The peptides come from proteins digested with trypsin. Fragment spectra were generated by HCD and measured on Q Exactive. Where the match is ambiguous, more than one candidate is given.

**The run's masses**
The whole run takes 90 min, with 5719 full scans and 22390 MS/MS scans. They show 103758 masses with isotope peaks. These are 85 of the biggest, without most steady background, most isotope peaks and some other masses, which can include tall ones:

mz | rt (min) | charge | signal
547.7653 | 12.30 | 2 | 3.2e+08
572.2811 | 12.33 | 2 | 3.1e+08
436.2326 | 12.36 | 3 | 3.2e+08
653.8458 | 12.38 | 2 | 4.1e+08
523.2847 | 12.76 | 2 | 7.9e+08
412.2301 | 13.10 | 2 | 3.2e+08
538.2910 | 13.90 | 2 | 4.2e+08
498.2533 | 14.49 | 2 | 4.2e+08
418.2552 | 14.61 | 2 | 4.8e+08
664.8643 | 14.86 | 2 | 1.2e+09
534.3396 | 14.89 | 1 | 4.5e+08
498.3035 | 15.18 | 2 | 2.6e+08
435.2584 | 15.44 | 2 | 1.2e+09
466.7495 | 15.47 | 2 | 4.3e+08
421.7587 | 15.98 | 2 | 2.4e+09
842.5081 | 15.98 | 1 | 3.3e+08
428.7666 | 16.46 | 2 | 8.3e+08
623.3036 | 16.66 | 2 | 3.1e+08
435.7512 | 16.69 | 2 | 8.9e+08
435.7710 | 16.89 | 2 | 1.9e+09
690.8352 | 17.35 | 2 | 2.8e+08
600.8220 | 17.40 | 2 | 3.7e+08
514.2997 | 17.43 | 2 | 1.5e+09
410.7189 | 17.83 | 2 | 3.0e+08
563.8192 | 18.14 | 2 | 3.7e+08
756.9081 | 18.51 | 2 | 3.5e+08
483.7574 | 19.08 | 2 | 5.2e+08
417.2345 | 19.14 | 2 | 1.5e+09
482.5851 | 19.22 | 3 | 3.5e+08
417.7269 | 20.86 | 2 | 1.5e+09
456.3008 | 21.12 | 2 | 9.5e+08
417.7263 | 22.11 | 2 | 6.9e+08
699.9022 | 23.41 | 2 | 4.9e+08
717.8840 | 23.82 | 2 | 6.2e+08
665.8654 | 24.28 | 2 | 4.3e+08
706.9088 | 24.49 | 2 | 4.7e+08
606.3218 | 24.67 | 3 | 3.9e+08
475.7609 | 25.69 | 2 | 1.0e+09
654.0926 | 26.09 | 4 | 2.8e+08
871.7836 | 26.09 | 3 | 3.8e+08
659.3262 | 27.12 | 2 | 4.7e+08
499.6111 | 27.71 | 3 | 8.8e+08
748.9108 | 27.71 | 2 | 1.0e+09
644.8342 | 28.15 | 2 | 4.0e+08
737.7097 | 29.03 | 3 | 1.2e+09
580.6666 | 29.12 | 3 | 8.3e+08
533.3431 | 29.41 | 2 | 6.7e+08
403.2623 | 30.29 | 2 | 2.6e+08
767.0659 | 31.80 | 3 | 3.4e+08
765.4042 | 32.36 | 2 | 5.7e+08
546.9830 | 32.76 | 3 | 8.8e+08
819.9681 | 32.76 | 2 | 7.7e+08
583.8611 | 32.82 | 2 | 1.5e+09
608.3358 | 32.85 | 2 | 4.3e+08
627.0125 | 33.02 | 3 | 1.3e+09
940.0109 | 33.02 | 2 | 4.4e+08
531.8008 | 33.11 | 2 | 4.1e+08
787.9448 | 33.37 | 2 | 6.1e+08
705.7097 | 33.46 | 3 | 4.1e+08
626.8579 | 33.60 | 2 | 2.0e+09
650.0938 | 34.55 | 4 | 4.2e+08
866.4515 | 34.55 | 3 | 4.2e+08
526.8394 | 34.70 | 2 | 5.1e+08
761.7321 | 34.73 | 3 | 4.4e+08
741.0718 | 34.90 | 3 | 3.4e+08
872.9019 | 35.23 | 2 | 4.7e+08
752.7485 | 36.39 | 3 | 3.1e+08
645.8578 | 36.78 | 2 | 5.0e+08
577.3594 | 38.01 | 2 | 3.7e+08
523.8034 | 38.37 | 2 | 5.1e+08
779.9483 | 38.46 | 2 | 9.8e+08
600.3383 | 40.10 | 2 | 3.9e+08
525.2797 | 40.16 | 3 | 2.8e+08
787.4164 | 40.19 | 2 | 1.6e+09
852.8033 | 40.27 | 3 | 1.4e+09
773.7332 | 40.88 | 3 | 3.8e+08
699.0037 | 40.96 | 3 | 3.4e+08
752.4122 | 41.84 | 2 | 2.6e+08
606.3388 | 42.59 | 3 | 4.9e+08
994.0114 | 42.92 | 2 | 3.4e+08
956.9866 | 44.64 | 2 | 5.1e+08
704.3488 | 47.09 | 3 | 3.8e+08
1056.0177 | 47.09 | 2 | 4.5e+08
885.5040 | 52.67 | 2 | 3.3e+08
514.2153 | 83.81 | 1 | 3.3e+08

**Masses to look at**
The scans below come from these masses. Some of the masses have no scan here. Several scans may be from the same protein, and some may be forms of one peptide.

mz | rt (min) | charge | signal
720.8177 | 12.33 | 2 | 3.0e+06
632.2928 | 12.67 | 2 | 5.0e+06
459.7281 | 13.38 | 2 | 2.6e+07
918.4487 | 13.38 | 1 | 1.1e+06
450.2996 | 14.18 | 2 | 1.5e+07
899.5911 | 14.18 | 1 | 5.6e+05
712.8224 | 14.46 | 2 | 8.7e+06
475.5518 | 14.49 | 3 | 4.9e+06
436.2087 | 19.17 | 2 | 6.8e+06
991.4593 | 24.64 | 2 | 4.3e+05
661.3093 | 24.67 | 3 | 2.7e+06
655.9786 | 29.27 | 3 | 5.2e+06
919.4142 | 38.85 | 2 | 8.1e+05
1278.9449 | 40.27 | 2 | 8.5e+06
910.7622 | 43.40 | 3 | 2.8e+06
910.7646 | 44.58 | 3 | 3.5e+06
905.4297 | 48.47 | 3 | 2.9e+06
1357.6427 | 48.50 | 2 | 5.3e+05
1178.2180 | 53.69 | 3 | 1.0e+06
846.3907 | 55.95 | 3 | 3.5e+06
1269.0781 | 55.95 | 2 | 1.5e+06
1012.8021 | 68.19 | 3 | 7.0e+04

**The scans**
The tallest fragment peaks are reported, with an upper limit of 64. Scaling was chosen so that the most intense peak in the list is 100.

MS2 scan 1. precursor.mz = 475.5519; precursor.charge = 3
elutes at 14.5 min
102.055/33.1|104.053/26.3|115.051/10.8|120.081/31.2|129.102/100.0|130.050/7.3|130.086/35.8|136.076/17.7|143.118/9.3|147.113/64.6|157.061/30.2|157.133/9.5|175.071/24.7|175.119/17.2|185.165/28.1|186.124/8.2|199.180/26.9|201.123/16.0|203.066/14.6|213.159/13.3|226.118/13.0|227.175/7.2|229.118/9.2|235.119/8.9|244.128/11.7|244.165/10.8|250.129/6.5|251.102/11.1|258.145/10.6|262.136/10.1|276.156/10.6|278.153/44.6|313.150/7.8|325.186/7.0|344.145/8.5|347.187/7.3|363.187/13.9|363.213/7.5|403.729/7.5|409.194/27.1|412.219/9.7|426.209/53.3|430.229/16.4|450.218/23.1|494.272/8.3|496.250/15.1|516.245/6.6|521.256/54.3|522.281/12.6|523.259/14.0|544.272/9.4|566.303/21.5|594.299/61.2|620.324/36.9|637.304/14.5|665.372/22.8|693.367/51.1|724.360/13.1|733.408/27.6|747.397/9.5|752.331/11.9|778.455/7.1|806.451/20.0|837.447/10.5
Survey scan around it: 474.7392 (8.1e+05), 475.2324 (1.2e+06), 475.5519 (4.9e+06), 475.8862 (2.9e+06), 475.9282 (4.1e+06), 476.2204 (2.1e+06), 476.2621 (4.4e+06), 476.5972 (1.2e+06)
Possible peptides: {"SDKVNEDDLMMK": "confident"}
Protein: Probable transcriptional regulatory protein Cthe_2075 (Cthe_2075, A3DH53, Acetivibrio thermocellus)
Peak identities: imm(E) = 102.055, imm(M) = 104.053, y1-H2O = 129.102, y1-NH3 = 130.086, y1 = 147.113, a2 = 175.071, b2 = 203.066, y2 = 278.153, b3-H2O = 313.150, int(DDL) = 344.145, y3 = 409.194, b4-H2O = 412.219, b4 = 430.229, y4 = 522.281, b5 = 544.272, y5 = 637.304, y6 = 752.331
Likely interfering peptide: RPGDPAVLVASSEK (3+), giving y2 = 276.156, y3 = 363.187, b4 = 426.209, y4 = 450.218, y5 = 521.256, b5 = 523.259, b6 = 594.299, y6 = 620.324, b7 = 693.367, y7 = 733.408, b8 = 806.451

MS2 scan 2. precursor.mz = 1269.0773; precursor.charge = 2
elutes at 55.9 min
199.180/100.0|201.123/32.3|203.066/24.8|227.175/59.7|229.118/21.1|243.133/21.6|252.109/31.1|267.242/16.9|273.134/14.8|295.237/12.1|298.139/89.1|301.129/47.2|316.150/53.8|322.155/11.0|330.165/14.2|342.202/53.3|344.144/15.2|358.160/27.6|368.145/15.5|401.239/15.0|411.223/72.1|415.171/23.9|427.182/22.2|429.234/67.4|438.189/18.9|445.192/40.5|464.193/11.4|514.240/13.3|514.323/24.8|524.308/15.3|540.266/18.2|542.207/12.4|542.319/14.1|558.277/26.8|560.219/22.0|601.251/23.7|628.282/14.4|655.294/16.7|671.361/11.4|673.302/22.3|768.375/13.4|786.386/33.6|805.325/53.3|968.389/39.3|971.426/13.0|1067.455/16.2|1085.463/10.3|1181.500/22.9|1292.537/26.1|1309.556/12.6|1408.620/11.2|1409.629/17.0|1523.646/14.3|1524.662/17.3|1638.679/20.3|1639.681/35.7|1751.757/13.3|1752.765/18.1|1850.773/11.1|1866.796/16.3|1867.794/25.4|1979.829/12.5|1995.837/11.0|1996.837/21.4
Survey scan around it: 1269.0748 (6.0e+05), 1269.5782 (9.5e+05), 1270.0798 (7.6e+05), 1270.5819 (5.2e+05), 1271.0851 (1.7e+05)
Possible peptides: {"LIDSLEDLDDVQNVYHNWYGE": "confident"}
Protein: Probable transcriptional regulatory protein Cthe_2075 (Cthe_2075, A3DH53, Acetivibrio thermocellus)
Peak identities: a2 = 199.180, int(SL) = 201.123, int(DS) = 203.066, b2 = 227.175, int(ID) = 229.118, int(LE) = 243.133, int(HN) = 252.109, int(YH-CO) = 273.134, int(IDS-H2O) = 298.139, int(YH) = 301.129, int(IDS) = 316.150, int(SLE) = 330.165, b3 = 342.202, int(DLD) = 344.144, int(LED) = 358.160, y3 = 368.145, a4 = 401.239, b4-H2O = 411.223, int(YHN) = 415.171, b4 = 429.234, int(HNW) = 438.189, int(DSLE) = 445.192, int(NWY) = 464.193, int(NVYH) = 514.240, a5 = 514.323, b5-H2O = 524.308, b5 = 542.319, int(YHNW) = 601.251, b6 = 671.361, b7-H2O = 768.375, b7 = 786.386, y6 = 805.325, y7 = 968.389, y8 = 1067.455, y9 = 1181.500, y10-NH3 = 1292.537, y10 = 1309.556, y11 = 1408.620, y11 13C = 1409.629, y12 = 1523.646, y12 13C = 1524.662, y13 = 1638.679, y13 13C = 1639.681, y14 = 1751.757, y14 13C = 1752.765, y15 = 1866.796, y15 13C = 1867.794, y16 = 1995.837, y16 13C = 1996.837

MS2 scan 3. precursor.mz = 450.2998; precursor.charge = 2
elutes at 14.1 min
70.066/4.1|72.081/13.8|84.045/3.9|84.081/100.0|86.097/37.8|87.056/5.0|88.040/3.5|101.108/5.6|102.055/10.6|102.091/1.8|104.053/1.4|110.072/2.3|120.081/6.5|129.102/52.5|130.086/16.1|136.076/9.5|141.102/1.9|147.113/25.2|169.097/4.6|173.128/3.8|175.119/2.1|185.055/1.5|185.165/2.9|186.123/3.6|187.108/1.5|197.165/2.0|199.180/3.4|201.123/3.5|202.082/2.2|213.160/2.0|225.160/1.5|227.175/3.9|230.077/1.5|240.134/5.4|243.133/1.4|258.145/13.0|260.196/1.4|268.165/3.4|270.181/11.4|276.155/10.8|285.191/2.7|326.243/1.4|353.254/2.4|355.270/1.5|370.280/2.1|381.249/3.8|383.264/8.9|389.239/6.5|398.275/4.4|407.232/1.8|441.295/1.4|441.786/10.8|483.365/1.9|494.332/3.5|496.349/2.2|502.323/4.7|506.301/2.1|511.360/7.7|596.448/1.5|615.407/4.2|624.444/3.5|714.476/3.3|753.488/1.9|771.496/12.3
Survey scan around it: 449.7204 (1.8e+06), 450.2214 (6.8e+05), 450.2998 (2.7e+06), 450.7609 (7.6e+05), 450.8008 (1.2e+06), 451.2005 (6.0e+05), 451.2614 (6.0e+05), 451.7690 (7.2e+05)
Possible peptides: {"KGVILIEK": "confident"}
Protein: Probable transcriptional regulatory protein Cthe_2075 (Cthe_2075, A3DH53, Acetivibrio thermocellus)
Peak identities: imm(V) = 72.081, imm(E-H2O) = 84.045, imm(K-NH3) = 84.081, imm(L/I) = 86.097, a1 = 101.108, imm(E) = 102.055, y1-H2O = 129.102, y1-NH3 = 130.086, y1 = 147.113, b2-NH3 = 169.097, int(VI-CO) = 185.165, b2 = 186.123, int(IL-CO) = 199.180, int(VI) = 213.160, int(IL) = 227.175, int(IE) = 243.133, y2-H2O = 258.145, b3-NH3 = 268.165, int(GVI) = 270.181, y2 = 276.155, b3 = 285.191, int(VIL) = 326.243, a4 = 370.280, b4-NH3 = 381.249, int(GVIL) = 383.264, y3 = 389.239, b4 = 398.275, prec-H2O++ = 441.295, prec-NH3++ = 441.786, a5 = 483.365, b5-NH3 = 494.332, y4 = 502.323, b5 = 511.360, a6 = 596.448, y5 = 615.407, b6 = 624.444, y6 = 714.476, b7 = 753.488, y7 = 771.496

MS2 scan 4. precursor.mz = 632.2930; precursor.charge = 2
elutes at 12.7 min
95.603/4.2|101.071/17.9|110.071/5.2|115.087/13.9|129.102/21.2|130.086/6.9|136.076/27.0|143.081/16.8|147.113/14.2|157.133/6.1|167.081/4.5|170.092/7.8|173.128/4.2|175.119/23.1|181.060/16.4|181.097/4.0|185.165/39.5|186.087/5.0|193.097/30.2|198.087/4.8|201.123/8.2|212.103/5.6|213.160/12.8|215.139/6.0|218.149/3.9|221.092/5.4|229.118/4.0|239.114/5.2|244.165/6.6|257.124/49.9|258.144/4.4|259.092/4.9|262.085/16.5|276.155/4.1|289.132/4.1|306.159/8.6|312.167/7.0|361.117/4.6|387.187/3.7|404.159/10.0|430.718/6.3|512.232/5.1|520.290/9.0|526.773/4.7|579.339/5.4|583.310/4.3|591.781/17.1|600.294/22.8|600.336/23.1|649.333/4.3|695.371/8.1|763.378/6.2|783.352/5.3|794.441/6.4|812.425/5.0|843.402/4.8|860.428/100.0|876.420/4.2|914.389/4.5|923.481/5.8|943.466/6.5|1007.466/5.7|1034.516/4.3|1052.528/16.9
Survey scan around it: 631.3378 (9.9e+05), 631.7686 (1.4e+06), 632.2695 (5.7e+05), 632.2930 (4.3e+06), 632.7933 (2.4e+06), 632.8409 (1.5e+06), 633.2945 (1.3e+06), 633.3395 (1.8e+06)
Possible peptides: {"AANM(ox)PNETIMR": "confident"}
Protein: Probable transcriptional regulatory protein Cthe_2075 (Cthe_2075, A3DH53, Acetivibrio thermocellus)
Peak identities: a2 = 115.087, b2 = 143.081, y1 = 175.119, b3-H2O = 239.114, b3 = 257.124, y2-NH3 = 289.132, y2 = 306.159, b4 = 404.159, y7++ = 430.718, y4 = 520.290, prec-CH4SO++ = 600.294, y5 = 649.333, y6 = 763.378, y7-NH3 = 843.402, y7 = 860.428, y8-CH4SO = 943.466, y8 = 1007.466
Likely interfering peptide: VIEEVGKEYAK (2+), giving y1 = 147.113, b2 = 213.160, y2 = 218.149, y6 = 695.371, y7 = 794.441, y8 = 923.481, y9 = 1052.528

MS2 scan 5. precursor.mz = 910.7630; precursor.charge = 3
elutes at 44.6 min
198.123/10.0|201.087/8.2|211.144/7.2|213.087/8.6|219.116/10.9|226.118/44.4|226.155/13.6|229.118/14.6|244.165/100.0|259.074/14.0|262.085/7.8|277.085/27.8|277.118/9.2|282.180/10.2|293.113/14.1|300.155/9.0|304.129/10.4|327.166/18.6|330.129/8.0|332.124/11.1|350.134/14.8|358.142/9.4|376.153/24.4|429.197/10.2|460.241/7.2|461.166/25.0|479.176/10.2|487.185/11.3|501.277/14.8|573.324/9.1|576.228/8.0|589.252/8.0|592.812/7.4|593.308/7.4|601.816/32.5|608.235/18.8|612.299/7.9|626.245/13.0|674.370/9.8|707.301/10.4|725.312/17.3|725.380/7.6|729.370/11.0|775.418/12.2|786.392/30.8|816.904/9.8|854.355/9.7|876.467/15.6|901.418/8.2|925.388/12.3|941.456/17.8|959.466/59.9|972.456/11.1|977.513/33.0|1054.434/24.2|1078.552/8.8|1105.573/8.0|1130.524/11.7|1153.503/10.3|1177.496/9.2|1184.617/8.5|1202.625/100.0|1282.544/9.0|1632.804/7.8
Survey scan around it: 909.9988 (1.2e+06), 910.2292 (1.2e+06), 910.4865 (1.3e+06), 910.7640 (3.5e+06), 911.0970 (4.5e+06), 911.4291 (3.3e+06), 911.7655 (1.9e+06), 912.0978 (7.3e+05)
Possible peptides: {"EGYEFVEAEVEM(ox)VPQTTTTLTDPK": "confident"}
Protein: Probable transcriptional regulatory protein Cthe_2075 (Cthe_2075, A3DH53, Acetivibrio thermocellus)
Peak identities: int(PQ-CO) = 198.123, int(EA) = 201.087, int(DP) = 213.087, int(PQ) = 226.118, y2-H2O = 226.155, int(VE) = 229.118, y2 = 244.165, int(EM(ox)-H2O) = 259.074, int(EM(ox)) = 277.085, int(EF) = 277.118, int(YE) = 293.113, int(VEA) = 300.155, int(PQT) = 327.166, int(EAE) = 330.129, b3-H2O = 332.124, b3 = 350.134, int(VEM(ox)-H2O) = 358.142, int(VEM(ox)) = 376.153, int(VEAE) = 429.197, y4 = 460.241, b4-H2O = 461.166, b4 = 479.176, y5 = 573.324, y11-H2O++ = 592.812, y11-NH3++ = 593.308, y11++ = 601.816, b5-H2O = 608.235, b5 = 626.245, y6 = 674.370, b6-H2O = 707.301, b6 = 725.312, y7 = 775.418, b7 = 854.355, y8 = 876.467, b8 = 925.388, y9 = 977.513, b9 = 1054.434, y10 = 1105.573, b10 = 1153.503, y11-H2O = 1184.617, y11 = 1202.625, b11 = 1282.544

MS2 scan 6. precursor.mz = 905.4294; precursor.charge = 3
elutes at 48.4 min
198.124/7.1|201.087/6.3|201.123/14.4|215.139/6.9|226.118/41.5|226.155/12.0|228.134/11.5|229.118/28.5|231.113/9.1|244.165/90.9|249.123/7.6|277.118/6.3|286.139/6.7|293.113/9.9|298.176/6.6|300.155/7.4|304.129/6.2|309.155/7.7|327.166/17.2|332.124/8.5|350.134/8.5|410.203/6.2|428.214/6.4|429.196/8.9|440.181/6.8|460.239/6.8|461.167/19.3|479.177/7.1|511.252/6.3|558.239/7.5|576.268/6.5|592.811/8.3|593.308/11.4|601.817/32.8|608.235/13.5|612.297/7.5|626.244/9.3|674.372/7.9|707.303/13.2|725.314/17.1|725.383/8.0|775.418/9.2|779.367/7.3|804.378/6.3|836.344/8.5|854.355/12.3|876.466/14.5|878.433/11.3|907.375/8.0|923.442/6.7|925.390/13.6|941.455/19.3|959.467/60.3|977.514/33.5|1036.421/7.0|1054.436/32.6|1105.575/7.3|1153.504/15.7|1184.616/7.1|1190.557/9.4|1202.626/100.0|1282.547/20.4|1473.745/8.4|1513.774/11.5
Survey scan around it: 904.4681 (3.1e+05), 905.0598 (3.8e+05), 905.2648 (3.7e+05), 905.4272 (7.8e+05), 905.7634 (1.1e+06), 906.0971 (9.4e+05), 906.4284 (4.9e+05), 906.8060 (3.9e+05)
Relative to scan 5, this peptide measures about 16.00 Da lighter. The peaks in common include scan 5's y4, y6, y7, y8, y9, y10, y11 and y11++.
Possible peptides: {"EGYEFVEAEVEMVPQTTTTLTDPK": "confident"}
Protein: Probable transcriptional regulatory protein Cthe_2075 (Cthe_2075, A3DH53, Acetivibrio thermocellus)
Peak identities: int(PQ-CO) = 198.124, int(EA) = 201.087, int(VE-CO) = 201.123, int(TL) = 215.139, int(PQ) = 226.118, y2-H2O = 226.155, int(VE) = 229.118, y2 = 244.165, int(EF-CO) = 249.123, int(EF) = 277.118, int(YE) = 293.113, int(VEA) = 300.155, int(PQT-H2O) = 309.155, int(PQT) = 327.166, b3-H2O = 332.124, b3 = 350.134, int(PQTT) = 428.214, int(VEAE) = 429.196, int(YEF) = 440.181, y4 = 460.239, b4-H2O = 461.167, b4 = 479.177, y11-H2O++ = 592.811, y11-NH3++ = 593.308, y11++ = 601.817, b5-H2O = 608.235, b5 = 626.244, y6 = 674.372, b6-H2O = 707.303, b6 = 725.314, y7 = 775.418, b7-H2O = 836.344, b7 = 854.355, y8 = 876.466, b8-H2O = 907.375, b8 = 925.390, y9 = 977.514, b9-H2O = 1036.421, b9 = 1054.436, y10 = 1105.575, b10 = 1153.504, y11-H2O = 1184.616, y11 = 1202.626, b11 = 1282.547

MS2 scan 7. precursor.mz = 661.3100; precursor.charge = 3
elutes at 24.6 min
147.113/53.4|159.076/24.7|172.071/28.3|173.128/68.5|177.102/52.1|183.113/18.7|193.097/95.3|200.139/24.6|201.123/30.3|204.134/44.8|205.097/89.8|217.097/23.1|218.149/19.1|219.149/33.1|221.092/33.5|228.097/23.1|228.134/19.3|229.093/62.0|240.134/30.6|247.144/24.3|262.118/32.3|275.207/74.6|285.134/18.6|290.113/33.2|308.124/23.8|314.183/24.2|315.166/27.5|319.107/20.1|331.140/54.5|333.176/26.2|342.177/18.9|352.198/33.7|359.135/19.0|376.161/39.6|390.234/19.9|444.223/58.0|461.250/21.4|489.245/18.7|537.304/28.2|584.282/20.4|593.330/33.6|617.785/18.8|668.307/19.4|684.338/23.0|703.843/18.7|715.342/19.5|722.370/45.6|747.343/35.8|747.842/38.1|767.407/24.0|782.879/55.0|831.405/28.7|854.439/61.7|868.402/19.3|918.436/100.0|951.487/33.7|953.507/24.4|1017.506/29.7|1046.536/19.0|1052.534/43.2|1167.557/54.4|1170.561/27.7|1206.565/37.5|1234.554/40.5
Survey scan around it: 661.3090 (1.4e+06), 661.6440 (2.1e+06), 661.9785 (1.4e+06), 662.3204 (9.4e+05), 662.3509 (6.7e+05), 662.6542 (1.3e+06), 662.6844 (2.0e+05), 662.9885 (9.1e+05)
Possible peptides: {"FGGNLGTTGC(cam)VSFM(ox)FDKK": "confident"}
Protein: Probable transcriptional regulatory protein Cthe_2075 (Cthe_2075, A3DH53, Acetivibrio thermocellus)
Peak identities: y1 = 147.113, a2 = 177.102, b2 = 205.097, int(GGN) = 229.093, b3 = 262.118, y2 = 275.207, int(TGC(cam)) = 319.107, int(GGNL) = 342.177, b4-NH3 = 359.135, b4 = 376.161, y3 = 390.234, a5 = 461.250, b5 = 489.245, y4 = 537.304, y10++ = 617.785, y11++ = 668.307, y5 = 684.338, y13-CH4SO++ = 715.342, y13++ = 747.343, y13++ 13C = 747.842, y6-CH4SO = 767.407, y6 = 831.405, y7-CH4SO = 854.439, y7 = 918.436, y8-CH4SO = 953.507, y8 = 1017.506, y10-CH4SO = 1170.561, y10 = 1234.554

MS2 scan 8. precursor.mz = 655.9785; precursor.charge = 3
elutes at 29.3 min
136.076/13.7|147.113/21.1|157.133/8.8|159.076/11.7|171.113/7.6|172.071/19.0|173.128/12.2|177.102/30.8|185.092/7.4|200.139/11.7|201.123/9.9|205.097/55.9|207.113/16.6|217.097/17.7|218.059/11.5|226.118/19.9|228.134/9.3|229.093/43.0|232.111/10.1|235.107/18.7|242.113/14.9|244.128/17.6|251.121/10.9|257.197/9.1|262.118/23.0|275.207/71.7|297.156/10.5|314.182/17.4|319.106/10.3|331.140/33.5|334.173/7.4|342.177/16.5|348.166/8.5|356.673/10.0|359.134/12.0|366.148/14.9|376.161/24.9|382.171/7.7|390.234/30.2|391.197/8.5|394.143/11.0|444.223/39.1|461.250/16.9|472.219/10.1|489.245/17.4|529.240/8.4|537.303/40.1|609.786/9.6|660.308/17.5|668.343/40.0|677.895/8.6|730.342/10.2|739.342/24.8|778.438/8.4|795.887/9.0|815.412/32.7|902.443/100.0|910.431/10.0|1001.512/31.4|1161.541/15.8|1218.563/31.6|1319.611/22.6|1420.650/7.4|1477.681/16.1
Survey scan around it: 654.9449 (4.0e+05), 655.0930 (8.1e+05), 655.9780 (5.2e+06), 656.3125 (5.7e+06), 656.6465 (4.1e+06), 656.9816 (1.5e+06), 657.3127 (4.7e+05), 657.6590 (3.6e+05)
Relative to scan 7, this peptide measures about 15.99 Da lighter. Shared peaks include that scan's b2, b3, b4, b5, y1, y2, y3 and y4. Shifted by that mass: that scan's y5 to 668.343, y6 to 815.412, y7 to 902.443, y8 to 1001.512, y10 to 1218.563.
Possible peptides: {"FGGNLGTTGC(cam)VSFMFDKK": "confident"}
Protein: Probable transcriptional regulatory protein Cthe_2075 (Cthe_2075, A3DH53, Acetivibrio thermocellus)
Peak identities: y1 = 147.113, int(GT) = 159.076, int(LG) = 171.113, int(GN) = 172.071, a2 = 177.102, int(NL-CO) = 200.139, b2 = 205.097, int(SF-CO) = 207.113, int(SF-H2O) = 217.097, int(GC(cam)) = 218.059, int(NL) = 228.134, int(GGN) = 229.093, int(SF) = 235.107, int(DK) = 244.128, y2-H2O = 257.197, b3 = 262.118, y2 = 275.207, int(TGC(cam)) = 319.106, int(VSF) = 334.173, int(GGNL) = 342.177, a4 = 348.166, b4-NH3 = 359.134, int(SFM) = 366.148, b4 = 376.161, y3 = 390.234, int(FDK) = 391.197, int(MFD) = 394.143, a5 = 461.250, b5-NH3 = 472.219, b5 = 489.245, b6-NH3 = 529.240, y4 = 537.303, y10++ = 609.786, y11++ = 660.308, y5 = 668.343, y13++ = 739.342, y14++ = 795.887, y6 = 815.412, y7 = 902.443, y8 = 1001.512, y9 = 1161.541, y10 = 1218.563, y11 = 1319.611, y12 = 1420.650, y13 = 1477.681

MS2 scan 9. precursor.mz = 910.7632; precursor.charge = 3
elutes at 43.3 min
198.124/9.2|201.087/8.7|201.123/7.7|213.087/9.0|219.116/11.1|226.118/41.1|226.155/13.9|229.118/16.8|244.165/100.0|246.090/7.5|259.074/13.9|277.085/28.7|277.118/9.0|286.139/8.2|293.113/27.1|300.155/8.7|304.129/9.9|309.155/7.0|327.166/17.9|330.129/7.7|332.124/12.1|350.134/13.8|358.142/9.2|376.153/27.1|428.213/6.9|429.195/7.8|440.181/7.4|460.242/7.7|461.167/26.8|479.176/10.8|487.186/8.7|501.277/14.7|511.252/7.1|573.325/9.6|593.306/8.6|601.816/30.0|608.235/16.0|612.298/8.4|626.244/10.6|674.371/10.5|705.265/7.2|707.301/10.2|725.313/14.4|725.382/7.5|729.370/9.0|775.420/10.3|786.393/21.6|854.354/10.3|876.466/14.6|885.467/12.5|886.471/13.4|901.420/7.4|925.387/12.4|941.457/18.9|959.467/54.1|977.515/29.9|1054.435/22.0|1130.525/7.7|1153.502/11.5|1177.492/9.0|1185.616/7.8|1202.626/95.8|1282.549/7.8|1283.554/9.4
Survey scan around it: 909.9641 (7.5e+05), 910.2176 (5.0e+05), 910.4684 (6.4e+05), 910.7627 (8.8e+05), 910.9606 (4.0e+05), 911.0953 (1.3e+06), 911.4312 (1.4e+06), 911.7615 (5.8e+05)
Same precursor as scan 5. Shared peaks include that scan's y4, y5, y6, y7, y8, y9, y11 and y11++.
Possible peptides: {"EGYEFVEAEVEM(ox)VPQTTTTLTDPK": "confident"}
Protein: Probable transcriptional regulatory protein Cthe_2075 (Cthe_2075, A3DH53, Acetivibrio thermocellus)
Peak identities: int(PQ-CO) = 198.124, int(EA) = 201.087, int(VE-CO) = 201.123, int(DP) = 213.087, int(PQ) = 226.118, y2-H2O = 226.155, int(VE) = 229.118, y2 = 244.165, int(EM(ox)-H2O) = 259.074, int(EM(ox)) = 277.085, int(EF) = 277.118, int(YE) = 293.113, int(VEA) = 300.155, int(PQT-H2O) = 309.155, int(PQT) = 327.166, int(EAE) = 330.129, b3-H2O = 332.124, b3 = 350.134, int(VEM(ox)-H2O) = 358.142, int(VEM(ox)) = 376.153, int(PQTT) = 428.213, int(VEAE) = 429.195, int(YEF) = 440.181, y4 = 460.242, b4-H2O = 461.167, b4 = 479.176, y5 = 573.325, y11-NH3++ = 593.306, y11++ = 601.816, b5-H2O = 608.235, b5 = 626.244, y6 = 674.371, b6-H2O = 707.301, b6 = 725.313, y7 = 775.420, b7 = 854.354, y8 = 876.466, b8 = 925.387, y9 = 977.515, b9 = 1054.435, b10 = 1153.502, y11 = 1202.626, b11 = 1282.549, b11 13C = 1283.554

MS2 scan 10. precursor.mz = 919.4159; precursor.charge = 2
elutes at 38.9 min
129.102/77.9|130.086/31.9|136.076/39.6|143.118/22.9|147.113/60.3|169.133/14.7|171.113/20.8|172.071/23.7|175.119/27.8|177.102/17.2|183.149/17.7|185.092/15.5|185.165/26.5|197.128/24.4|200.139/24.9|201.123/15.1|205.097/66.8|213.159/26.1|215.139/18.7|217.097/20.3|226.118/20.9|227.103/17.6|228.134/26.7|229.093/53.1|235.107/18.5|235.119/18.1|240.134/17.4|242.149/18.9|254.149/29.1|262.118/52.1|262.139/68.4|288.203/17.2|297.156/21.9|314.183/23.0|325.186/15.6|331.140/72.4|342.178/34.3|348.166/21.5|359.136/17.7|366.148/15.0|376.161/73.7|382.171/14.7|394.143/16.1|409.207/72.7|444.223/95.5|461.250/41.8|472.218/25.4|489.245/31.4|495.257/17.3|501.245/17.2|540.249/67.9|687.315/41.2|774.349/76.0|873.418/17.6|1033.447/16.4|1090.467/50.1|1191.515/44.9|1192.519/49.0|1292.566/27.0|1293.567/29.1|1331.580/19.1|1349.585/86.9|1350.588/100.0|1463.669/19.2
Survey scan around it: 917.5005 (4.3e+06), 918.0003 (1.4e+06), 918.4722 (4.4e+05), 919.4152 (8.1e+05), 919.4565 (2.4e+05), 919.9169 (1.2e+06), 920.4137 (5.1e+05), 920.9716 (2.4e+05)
Against scan 8, this peptide measures about 128.10 Da lighter. Shared peaks include scan 8's b2, b3, b4, b5 and y1. Moved by the same mass: that scan's y3 to 262.139 (y2 here), y4 to 409.207 (y3 here), y5 to 540.249 (y4 here), y6 to 687.315 (y5 here), y7 to 774.349 (y6 here).
Possible peptides: {"FGGNLGTTGC(cam)VSFMFDK": "confident"}
Protein: Probable transcriptional regulatory protein Cthe_2075 (Cthe_2075, A3DH53, Acetivibrio thermocellus)
Peak identities: y1-H2O = 129.102, y1-NH3 = 130.086, int(LG-CO) = 143.118, y1 = 147.113, int(LG) = 171.113, int(GN) = 172.071, a2 = 177.102, int(NL-CO) = 200.139, b2 = 205.097, int(SF-H2O) = 217.097, int(NL) = 228.134, int(GGN) = 229.093, int(SF) = 235.107, b3 = 262.118, y2 = 262.139, int(GGNL) = 342.178, a4 = 348.166, b4-NH3 = 359.136, int(SFM) = 366.148, b4 = 376.161, int(MFD) = 394.143, y3 = 409.207, a5 = 461.250, b5-NH3 = 472.218, b5 = 489.245, y4 = 540.249, y5 = 687.315, y6 = 774.349, y7 = 873.418, y8 = 1033.447, y9 = 1090.467, y10 = 1191.515, y10 13C = 1192.519, y11 = 1292.566, y11 13C = 1293.567, y12-H2O = 1331.580, y12 = 1349.585, y12 13C = 1350.588

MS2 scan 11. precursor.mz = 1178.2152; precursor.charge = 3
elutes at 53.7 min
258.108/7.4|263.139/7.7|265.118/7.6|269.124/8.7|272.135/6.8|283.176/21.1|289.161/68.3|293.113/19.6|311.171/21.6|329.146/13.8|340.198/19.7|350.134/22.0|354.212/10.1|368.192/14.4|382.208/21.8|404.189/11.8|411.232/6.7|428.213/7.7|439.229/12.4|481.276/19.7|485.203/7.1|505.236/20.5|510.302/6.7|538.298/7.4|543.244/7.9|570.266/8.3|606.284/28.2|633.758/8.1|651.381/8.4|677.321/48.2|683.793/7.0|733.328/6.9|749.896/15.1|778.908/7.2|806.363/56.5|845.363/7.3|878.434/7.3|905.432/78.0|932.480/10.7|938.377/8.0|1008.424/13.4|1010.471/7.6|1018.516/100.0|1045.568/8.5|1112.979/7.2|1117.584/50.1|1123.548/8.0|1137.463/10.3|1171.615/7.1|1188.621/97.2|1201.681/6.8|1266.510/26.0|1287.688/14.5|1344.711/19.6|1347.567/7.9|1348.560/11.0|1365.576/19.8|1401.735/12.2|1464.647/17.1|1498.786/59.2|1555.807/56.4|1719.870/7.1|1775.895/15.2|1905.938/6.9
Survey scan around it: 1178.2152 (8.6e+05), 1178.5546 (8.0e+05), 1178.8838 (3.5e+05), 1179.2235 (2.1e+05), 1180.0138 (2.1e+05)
Possible peptides: {"AAGEVDSTNYEEVVYEGYGPGGVAVIVEATTDNR as its M+1 isotope": "confident"}
Protein: Probable transcriptional regulatory protein Cthe_2075 (Cthe_2075, A3DH53, Acetivibrio thermocellus)
Peak identities: int(AGE) = 258.108, int(VY) = 263.139, int(YE-CO) = 265.118, int(GPGG) = 269.124, y2-NH3 = 272.135, y2 = 289.161, int(YE) = 293.113, int(PGGV) = 311.171, b4 = 329.146, int(YEG) = 350.134, int(PGGVA) = 382.208, y3 = 404.189, b5 = 428.213, int(PGGVAV) = 481.276, y4 = 505.236, b6 = 543.244, y5 = 606.284, y6 = 677.321, y15++ = 749.896, y7 = 806.363, b9 = 845.363, y8 = 905.432, b10 = 1008.424, y9 = 1018.516, y10 = 1117.584, b11 = 1137.463, y11 = 1188.621, b12 = 1266.510, y12 = 1287.688, y13 = 1344.711, b13-H2O = 1347.567, b13-NH3 = 1348.560, b13 = 1365.576, y14 = 1401.735, b14 = 1464.647, y15 = 1498.786, y16 = 1555.807, y18 = 1775.895

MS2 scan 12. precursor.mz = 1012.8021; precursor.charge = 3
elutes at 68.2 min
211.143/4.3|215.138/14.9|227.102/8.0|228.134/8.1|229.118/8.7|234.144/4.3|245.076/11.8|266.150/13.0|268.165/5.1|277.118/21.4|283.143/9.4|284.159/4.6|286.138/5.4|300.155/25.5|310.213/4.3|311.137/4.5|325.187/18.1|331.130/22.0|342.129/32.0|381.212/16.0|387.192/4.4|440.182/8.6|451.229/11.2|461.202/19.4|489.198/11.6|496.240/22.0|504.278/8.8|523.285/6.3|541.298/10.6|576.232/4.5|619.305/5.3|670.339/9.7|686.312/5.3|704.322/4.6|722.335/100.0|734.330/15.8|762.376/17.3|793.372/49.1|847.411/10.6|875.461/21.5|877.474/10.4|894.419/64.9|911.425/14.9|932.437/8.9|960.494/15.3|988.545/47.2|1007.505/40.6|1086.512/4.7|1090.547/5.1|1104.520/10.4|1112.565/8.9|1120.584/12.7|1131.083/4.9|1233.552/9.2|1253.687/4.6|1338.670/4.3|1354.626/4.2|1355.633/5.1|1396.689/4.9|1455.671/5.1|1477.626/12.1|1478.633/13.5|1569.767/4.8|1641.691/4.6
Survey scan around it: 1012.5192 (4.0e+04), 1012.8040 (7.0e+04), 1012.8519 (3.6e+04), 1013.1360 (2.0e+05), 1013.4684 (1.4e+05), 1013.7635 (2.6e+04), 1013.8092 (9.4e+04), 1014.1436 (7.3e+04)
Possible peptides: {"ALDLGAEDFTAEDEYFEIITAPEDFSK": "confident"}
Protein: Probable transcriptional regulatory protein Cthe_2075 (Cthe_2075, A3DH53, Acetivibrio thermocellus)
Peak identities: int(IT) = 215.138, int(PE) = 227.102, int(LD) = 229.118, y2 = 234.144, int(ED) = 245.076, int(FE) = 277.118, int(YF-CO) = 283.143, int(DLG) = 286.138, b3 = 300.155, int(YF) = 311.137, int(PED) = 342.129, y3 = 381.212, int(EYF) = 440.182, int(PEDF) = 489.198, y4 = 496.240, b6-H2O = 523.285, b6 = 541.298, int(PEDFS) = 576.232, b7 = 670.339, y6-H2O = 704.322, y6 = 722.335, y7 = 793.372, y8 = 894.419, b9 = 932.437, y9 = 1007.505, b11-H2O = 1086.512, b11 = 1104.520, y10 = 1120.584, b12 = 1233.552, y12 = 1396.689, b14 = 1477.626, b14 13C = 1478.633

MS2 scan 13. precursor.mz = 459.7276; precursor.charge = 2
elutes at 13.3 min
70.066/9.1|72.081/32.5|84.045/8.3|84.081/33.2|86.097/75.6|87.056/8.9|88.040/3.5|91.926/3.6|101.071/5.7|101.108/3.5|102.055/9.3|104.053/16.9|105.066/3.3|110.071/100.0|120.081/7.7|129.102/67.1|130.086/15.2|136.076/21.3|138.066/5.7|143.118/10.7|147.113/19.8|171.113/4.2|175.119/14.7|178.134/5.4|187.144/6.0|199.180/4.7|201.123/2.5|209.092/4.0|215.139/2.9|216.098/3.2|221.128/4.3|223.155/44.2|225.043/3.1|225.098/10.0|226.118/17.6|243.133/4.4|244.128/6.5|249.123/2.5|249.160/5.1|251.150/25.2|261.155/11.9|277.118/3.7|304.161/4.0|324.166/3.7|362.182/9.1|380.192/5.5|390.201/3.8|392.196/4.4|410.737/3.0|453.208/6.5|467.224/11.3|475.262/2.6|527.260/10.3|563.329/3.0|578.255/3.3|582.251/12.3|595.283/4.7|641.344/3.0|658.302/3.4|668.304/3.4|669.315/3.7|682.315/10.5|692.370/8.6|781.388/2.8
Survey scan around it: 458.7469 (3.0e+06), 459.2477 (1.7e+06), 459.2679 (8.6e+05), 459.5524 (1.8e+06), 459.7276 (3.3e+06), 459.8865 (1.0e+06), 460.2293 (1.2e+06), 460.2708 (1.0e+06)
Possible peptides: {"HIEFMNK": "confident"}
Protein: Probable transcriptional regulatory protein Cthe_2075 (Cthe_2075, A3DH53, Acetivibrio thermocellus)
Peak identities: imm(E-H2O) = 84.045, imm(K-NH3) = 84.081, imm(L/I) = 86.097, imm(N) = 87.056, imm(K) = 101.108, imm(E) = 102.055, imm(M) = 104.053, imm(H) = 110.071, imm(F) = 120.081, y1-H2O = 129.102, y1-NH3 = 130.086, y1 = 147.113, int(IE-CO) = 215.139, a2 = 223.155, int(IE) = 243.133, y2-NH3 = 244.128, int(EF-CO) = 249.123, b2 = 251.150, y2 = 261.155, int(EF) = 277.118, b3-H2O = 362.182, b3 = 380.192, int(IEF) = 390.201, y3 = 392.196, b4 = 527.260, b5 = 658.302, y5 = 668.304, y6 = 781.388

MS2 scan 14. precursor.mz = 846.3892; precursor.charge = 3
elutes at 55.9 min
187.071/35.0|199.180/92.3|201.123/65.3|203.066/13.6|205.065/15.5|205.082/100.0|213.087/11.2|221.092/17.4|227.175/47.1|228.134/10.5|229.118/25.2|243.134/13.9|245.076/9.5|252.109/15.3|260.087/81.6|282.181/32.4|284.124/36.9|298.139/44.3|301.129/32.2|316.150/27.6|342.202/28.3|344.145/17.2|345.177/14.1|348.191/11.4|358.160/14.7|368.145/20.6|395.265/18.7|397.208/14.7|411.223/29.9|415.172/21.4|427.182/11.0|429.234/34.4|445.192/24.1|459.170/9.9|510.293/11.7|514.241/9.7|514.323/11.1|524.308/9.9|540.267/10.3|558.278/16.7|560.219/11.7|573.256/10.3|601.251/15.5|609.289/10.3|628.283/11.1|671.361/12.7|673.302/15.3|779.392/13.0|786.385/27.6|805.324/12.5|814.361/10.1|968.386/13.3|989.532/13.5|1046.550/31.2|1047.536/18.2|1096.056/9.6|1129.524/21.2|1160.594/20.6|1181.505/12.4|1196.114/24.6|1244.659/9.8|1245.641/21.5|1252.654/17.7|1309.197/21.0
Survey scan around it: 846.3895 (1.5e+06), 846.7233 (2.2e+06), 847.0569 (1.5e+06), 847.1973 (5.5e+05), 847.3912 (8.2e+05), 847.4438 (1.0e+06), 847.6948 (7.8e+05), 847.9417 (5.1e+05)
The same neutral mass as scan 2, at another charge and at about the same time. Recurring here: that scan's b3, b4, b6, b7, y3, y6, y7 and y9.
Possible peptides: {"LIDSLEDLDDVQNVYHNWYGE": "confident"}
Protein: Probable transcriptional regulatory protein Cthe_2075 (Cthe_2075, A3DH53, Acetivibrio thermocellus)
Peak identities: y2-H2O = 187.071, a2 = 199.180, y2 = 205.082, b2 = 227.175, int(IDS-H2O) = 298.139, int(IDS) = 316.150, b3 = 342.202, int(DLD) = 344.145, int(LED) = 358.160, y3 = 368.145, b4-H2O = 411.223, int(YHN) = 415.172, b4 = 429.234, int(DSLE) = 445.192, int(DLDD) = 459.170, int(NVYH) = 514.241, b5-H2O = 524.308, int(YHNW) = 601.251, b6 = 671.361, b7 = 786.385, y6 = 805.324, y7 = 968.386, b10 = 1129.524, y9 = 1181.505

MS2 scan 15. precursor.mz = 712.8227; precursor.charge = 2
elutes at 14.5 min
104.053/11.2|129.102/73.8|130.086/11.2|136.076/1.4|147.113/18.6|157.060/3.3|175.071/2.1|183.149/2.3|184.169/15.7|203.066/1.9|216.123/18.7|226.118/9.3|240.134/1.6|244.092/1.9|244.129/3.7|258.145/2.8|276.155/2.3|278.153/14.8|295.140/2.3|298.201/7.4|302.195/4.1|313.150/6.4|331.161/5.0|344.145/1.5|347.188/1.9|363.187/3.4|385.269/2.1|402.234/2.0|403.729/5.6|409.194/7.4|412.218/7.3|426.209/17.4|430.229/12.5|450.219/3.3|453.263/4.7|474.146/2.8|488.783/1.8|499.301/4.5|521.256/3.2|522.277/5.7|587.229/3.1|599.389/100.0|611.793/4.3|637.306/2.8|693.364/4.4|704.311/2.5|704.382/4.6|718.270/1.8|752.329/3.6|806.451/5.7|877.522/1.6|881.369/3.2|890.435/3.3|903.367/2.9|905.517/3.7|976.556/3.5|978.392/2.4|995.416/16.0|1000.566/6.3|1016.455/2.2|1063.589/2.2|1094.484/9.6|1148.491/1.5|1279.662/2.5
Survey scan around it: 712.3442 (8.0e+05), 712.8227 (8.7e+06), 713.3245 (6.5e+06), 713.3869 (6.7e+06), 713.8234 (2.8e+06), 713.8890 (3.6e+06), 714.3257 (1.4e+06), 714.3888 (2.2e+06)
The same neutral mass as scan 1, at another charge and at about the same time. Recurring here: that scan's b2, b4, y1, y2, y3, y4, y5 and y6.
Possible peptides: {"SDKVNEDDLMMK": "confident"}
Protein: Probable transcriptional regulatory protein Cthe_2075 (Cthe_2075, A3DH53, Acetivibrio thermocellus)
Peak identities: imm(M) = 104.053, y1-H2O = 129.102, y1-NH3 = 130.086, y1 = 147.113, a2 = 175.071, b2 = 203.066, y2 = 278.153, b3-H2O = 313.150, b3 = 331.161, int(DDL) = 344.145, a4 = 402.234, y3 = 409.194, b4-H2O = 412.218, b4 = 430.229, int(NEDD) = 474.146, y4 = 522.277, y10++ = 611.793, y5 = 637.306, prec-NH3++ = 704.311, y6 = 752.329, y7 = 881.369, b8 = 903.367, y8-NH3 = 978.392, y8 = 995.416, b9 = 1016.455, y9 = 1094.484
Likely interfering peptide: RPGDPAVLVASSEK (2+), giving y2 = 276.155, y3 = 363.187, b4 = 426.209, y4 = 450.219, y5 = 521.256, b7 = 693.364, b8 = 806.451, b9 = 905.517, b10 = 976.556, y10 = 1000.566, b11 = 1063.589, b13 = 1279.662

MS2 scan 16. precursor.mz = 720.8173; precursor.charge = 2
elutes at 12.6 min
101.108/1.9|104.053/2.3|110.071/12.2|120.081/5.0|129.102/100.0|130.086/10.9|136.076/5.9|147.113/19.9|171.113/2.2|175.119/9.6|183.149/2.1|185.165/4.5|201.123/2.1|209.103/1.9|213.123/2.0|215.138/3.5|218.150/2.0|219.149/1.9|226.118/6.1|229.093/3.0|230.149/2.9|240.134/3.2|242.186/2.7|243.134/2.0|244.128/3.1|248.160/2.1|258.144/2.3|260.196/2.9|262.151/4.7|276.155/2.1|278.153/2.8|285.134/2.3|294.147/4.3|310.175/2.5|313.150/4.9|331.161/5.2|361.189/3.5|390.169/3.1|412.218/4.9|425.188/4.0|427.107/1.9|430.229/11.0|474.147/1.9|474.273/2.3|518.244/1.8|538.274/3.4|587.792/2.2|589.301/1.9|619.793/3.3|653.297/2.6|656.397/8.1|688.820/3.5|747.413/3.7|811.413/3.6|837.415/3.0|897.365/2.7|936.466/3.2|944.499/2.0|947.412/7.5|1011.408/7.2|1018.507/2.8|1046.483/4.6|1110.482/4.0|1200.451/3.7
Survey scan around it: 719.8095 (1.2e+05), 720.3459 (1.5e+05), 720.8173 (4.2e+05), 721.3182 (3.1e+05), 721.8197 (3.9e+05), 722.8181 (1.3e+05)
Against scan 1, this peptide measures about 15.99 Da heavier. Recurring here: scan 1's b4 and y1. Shifted by that mass: that scan's y2 to 294.147, y3 to 425.188, y4 to 538.274, y5 to 653.297.
Possible peptides: {"SDKVNEDDLMM(ox)K": "tentative", "SDKVNEDDLM(ox)MK": "tentative"}
The site of the modification is ambiguous.
Protein: Probable transcriptional regulatory protein Cthe_2075 (Cthe_2075, A3DH53, Acetivibrio thermocellus)
Peak identities (best match): imm(K) = 101.108, imm(M) = 104.053, y1-H2O = 129.102, y1-NH3 = 130.086, y1 = 147.113, y2-CH4SO = 230.149, y2 = 294.147, b3-H2O = 313.150, b3 = 331.161, y3-CH4SO = 361.189, b4-H2O = 412.218, y3 = 425.188, b4 = 430.229, int(NEDD) = 474.147, y4-CH4SO = 474.273, y4 = 538.274, y10-CH4SO++ = 587.792, y5-CH4SO = 589.301, y10++ = 619.793, y5 = 653.297, prec-CH4SO++ = 688.820, y7 = 897.365, y8-CH4SO = 947.412, y8 = 1011.408, y9-CH4SO = 1046.483, y9 = 1110.482

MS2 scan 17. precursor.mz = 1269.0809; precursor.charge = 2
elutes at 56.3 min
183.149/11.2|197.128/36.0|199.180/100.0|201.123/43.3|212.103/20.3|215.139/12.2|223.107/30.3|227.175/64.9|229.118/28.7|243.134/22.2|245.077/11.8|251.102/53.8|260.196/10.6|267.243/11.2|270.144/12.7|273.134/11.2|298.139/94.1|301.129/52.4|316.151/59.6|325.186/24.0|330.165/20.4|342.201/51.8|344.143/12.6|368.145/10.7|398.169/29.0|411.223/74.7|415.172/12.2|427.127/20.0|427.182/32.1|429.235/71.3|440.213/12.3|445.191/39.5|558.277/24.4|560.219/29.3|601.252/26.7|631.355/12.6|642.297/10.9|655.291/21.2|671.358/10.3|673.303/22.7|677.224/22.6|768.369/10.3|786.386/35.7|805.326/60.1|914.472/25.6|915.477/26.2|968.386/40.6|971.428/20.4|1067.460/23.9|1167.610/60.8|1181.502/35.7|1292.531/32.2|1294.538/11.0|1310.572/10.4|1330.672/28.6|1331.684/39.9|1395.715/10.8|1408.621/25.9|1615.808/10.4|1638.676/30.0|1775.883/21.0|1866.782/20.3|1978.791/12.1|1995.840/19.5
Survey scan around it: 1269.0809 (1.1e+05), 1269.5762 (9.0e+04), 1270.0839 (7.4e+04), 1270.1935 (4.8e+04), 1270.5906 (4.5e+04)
The same neutral mass as scan 14, at another charge and at about the same time. Shared peaks include scan 14's b3, b4, b6, b7, y3, y6, y7 and y9.
Possible peptides: {"LIDSLEDLDDVQNVYHNWYGE": "confident"}
Protein: Probable transcriptional regulatory protein Cthe_2075 (Cthe_2075, A3DH53, Acetivibrio thermocellus)
Peak identities: a2 = 199.180, b2 = 227.175, int(IDS-H2O) = 298.139, int(IDS) = 316.151, int(SLE) = 330.165, b3 = 342.201, int(DLD) = 344.143, y3 = 368.145, b4-H2O = 411.223, int(YHN) = 415.172, b4 = 429.235, int(DSLE) = 445.191, int(YHNW) = 601.252, y10++ = 655.291, b6 = 671.358, b7-H2O = 768.369, b7 = 786.386, y6 = 805.326, y7 = 968.386, y8 = 1067.460, y9 = 1181.502, y10-NH3 = 1292.531, y11 = 1408.621, y13 = 1638.676, y15 = 1866.782, y16-NH3 = 1978.791, y16 = 1995.840

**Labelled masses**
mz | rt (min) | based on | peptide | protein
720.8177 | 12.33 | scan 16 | SDKVNEDDLMM(ox)K (site uncertain) | Cthe_2075
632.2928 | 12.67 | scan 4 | AANM(ox)PNETIMR | Cthe_2075
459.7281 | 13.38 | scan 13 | HIEFMNK | Cthe_2075
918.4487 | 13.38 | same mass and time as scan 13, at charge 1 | HIEFMNK | Cthe_2075
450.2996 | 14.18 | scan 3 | KGVILIEK | Cthe_2075
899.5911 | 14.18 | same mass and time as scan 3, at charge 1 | KGVILIEK | Cthe_2075
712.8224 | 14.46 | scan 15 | SDKVNEDDLMMK | Cthe_2075
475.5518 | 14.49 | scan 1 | SDKVNEDDLMMK | Cthe_2075
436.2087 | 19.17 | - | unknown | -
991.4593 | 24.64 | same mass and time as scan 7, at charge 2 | FGGNLGTTGC(cam)VSFM(ox)FDKK | Cthe_2075
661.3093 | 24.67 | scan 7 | FGGNLGTTGC(cam)VSFM(ox)FDKK | Cthe_2075
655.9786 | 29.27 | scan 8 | FGGNLGTTGC(cam)VSFMFDKK | Cthe_2075
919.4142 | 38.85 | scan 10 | FGGNLGTTGC(cam)VSFMFDK | Cthe_2075
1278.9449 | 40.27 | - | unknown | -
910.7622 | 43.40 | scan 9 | EGYEFVEAEVEM(ox)VPQTTTTLTDPK | Cthe_2075
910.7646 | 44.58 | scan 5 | EGYEFVEAEVEM(ox)VPQTTTTLTDPK | Cthe_2075
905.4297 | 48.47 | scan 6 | EGYEFVEAEVEMVPQTTTTLTDPK | Cthe_2075
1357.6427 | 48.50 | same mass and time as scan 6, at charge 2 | EGYEFVEAEVEMVPQTTTTLTDPK | Cthe_2075
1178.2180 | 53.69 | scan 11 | AAGEVDSTNYEEVVYEGYGPGGVAVIVEATTDNR as its M+1 isotope | Cthe_2075
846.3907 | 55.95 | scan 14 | LIDSLEDLDDVQNVYHNWYGE | Cthe_2075
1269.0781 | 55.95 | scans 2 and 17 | LIDSLEDLDDVQNVYHNWYGE | Cthe_2075
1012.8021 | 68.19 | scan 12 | ALDLGAEDFTAEDEYFEIITAPEDFSK | Cthe_2075

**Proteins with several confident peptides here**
- Scans 1, 2, 3, 4, 5, 6, 7, 8, 9, 10, 11, 12, 13, 14, 15, 16 and 17: 10 peptides of Probable transcriptional regulatory protein Cthe_2075 (Cthe_2075, A3DH53, Acetivibrio thermocellus). These scans cover residues 58-68, 73-106, 120-183 and 191-242 of its 242 residues.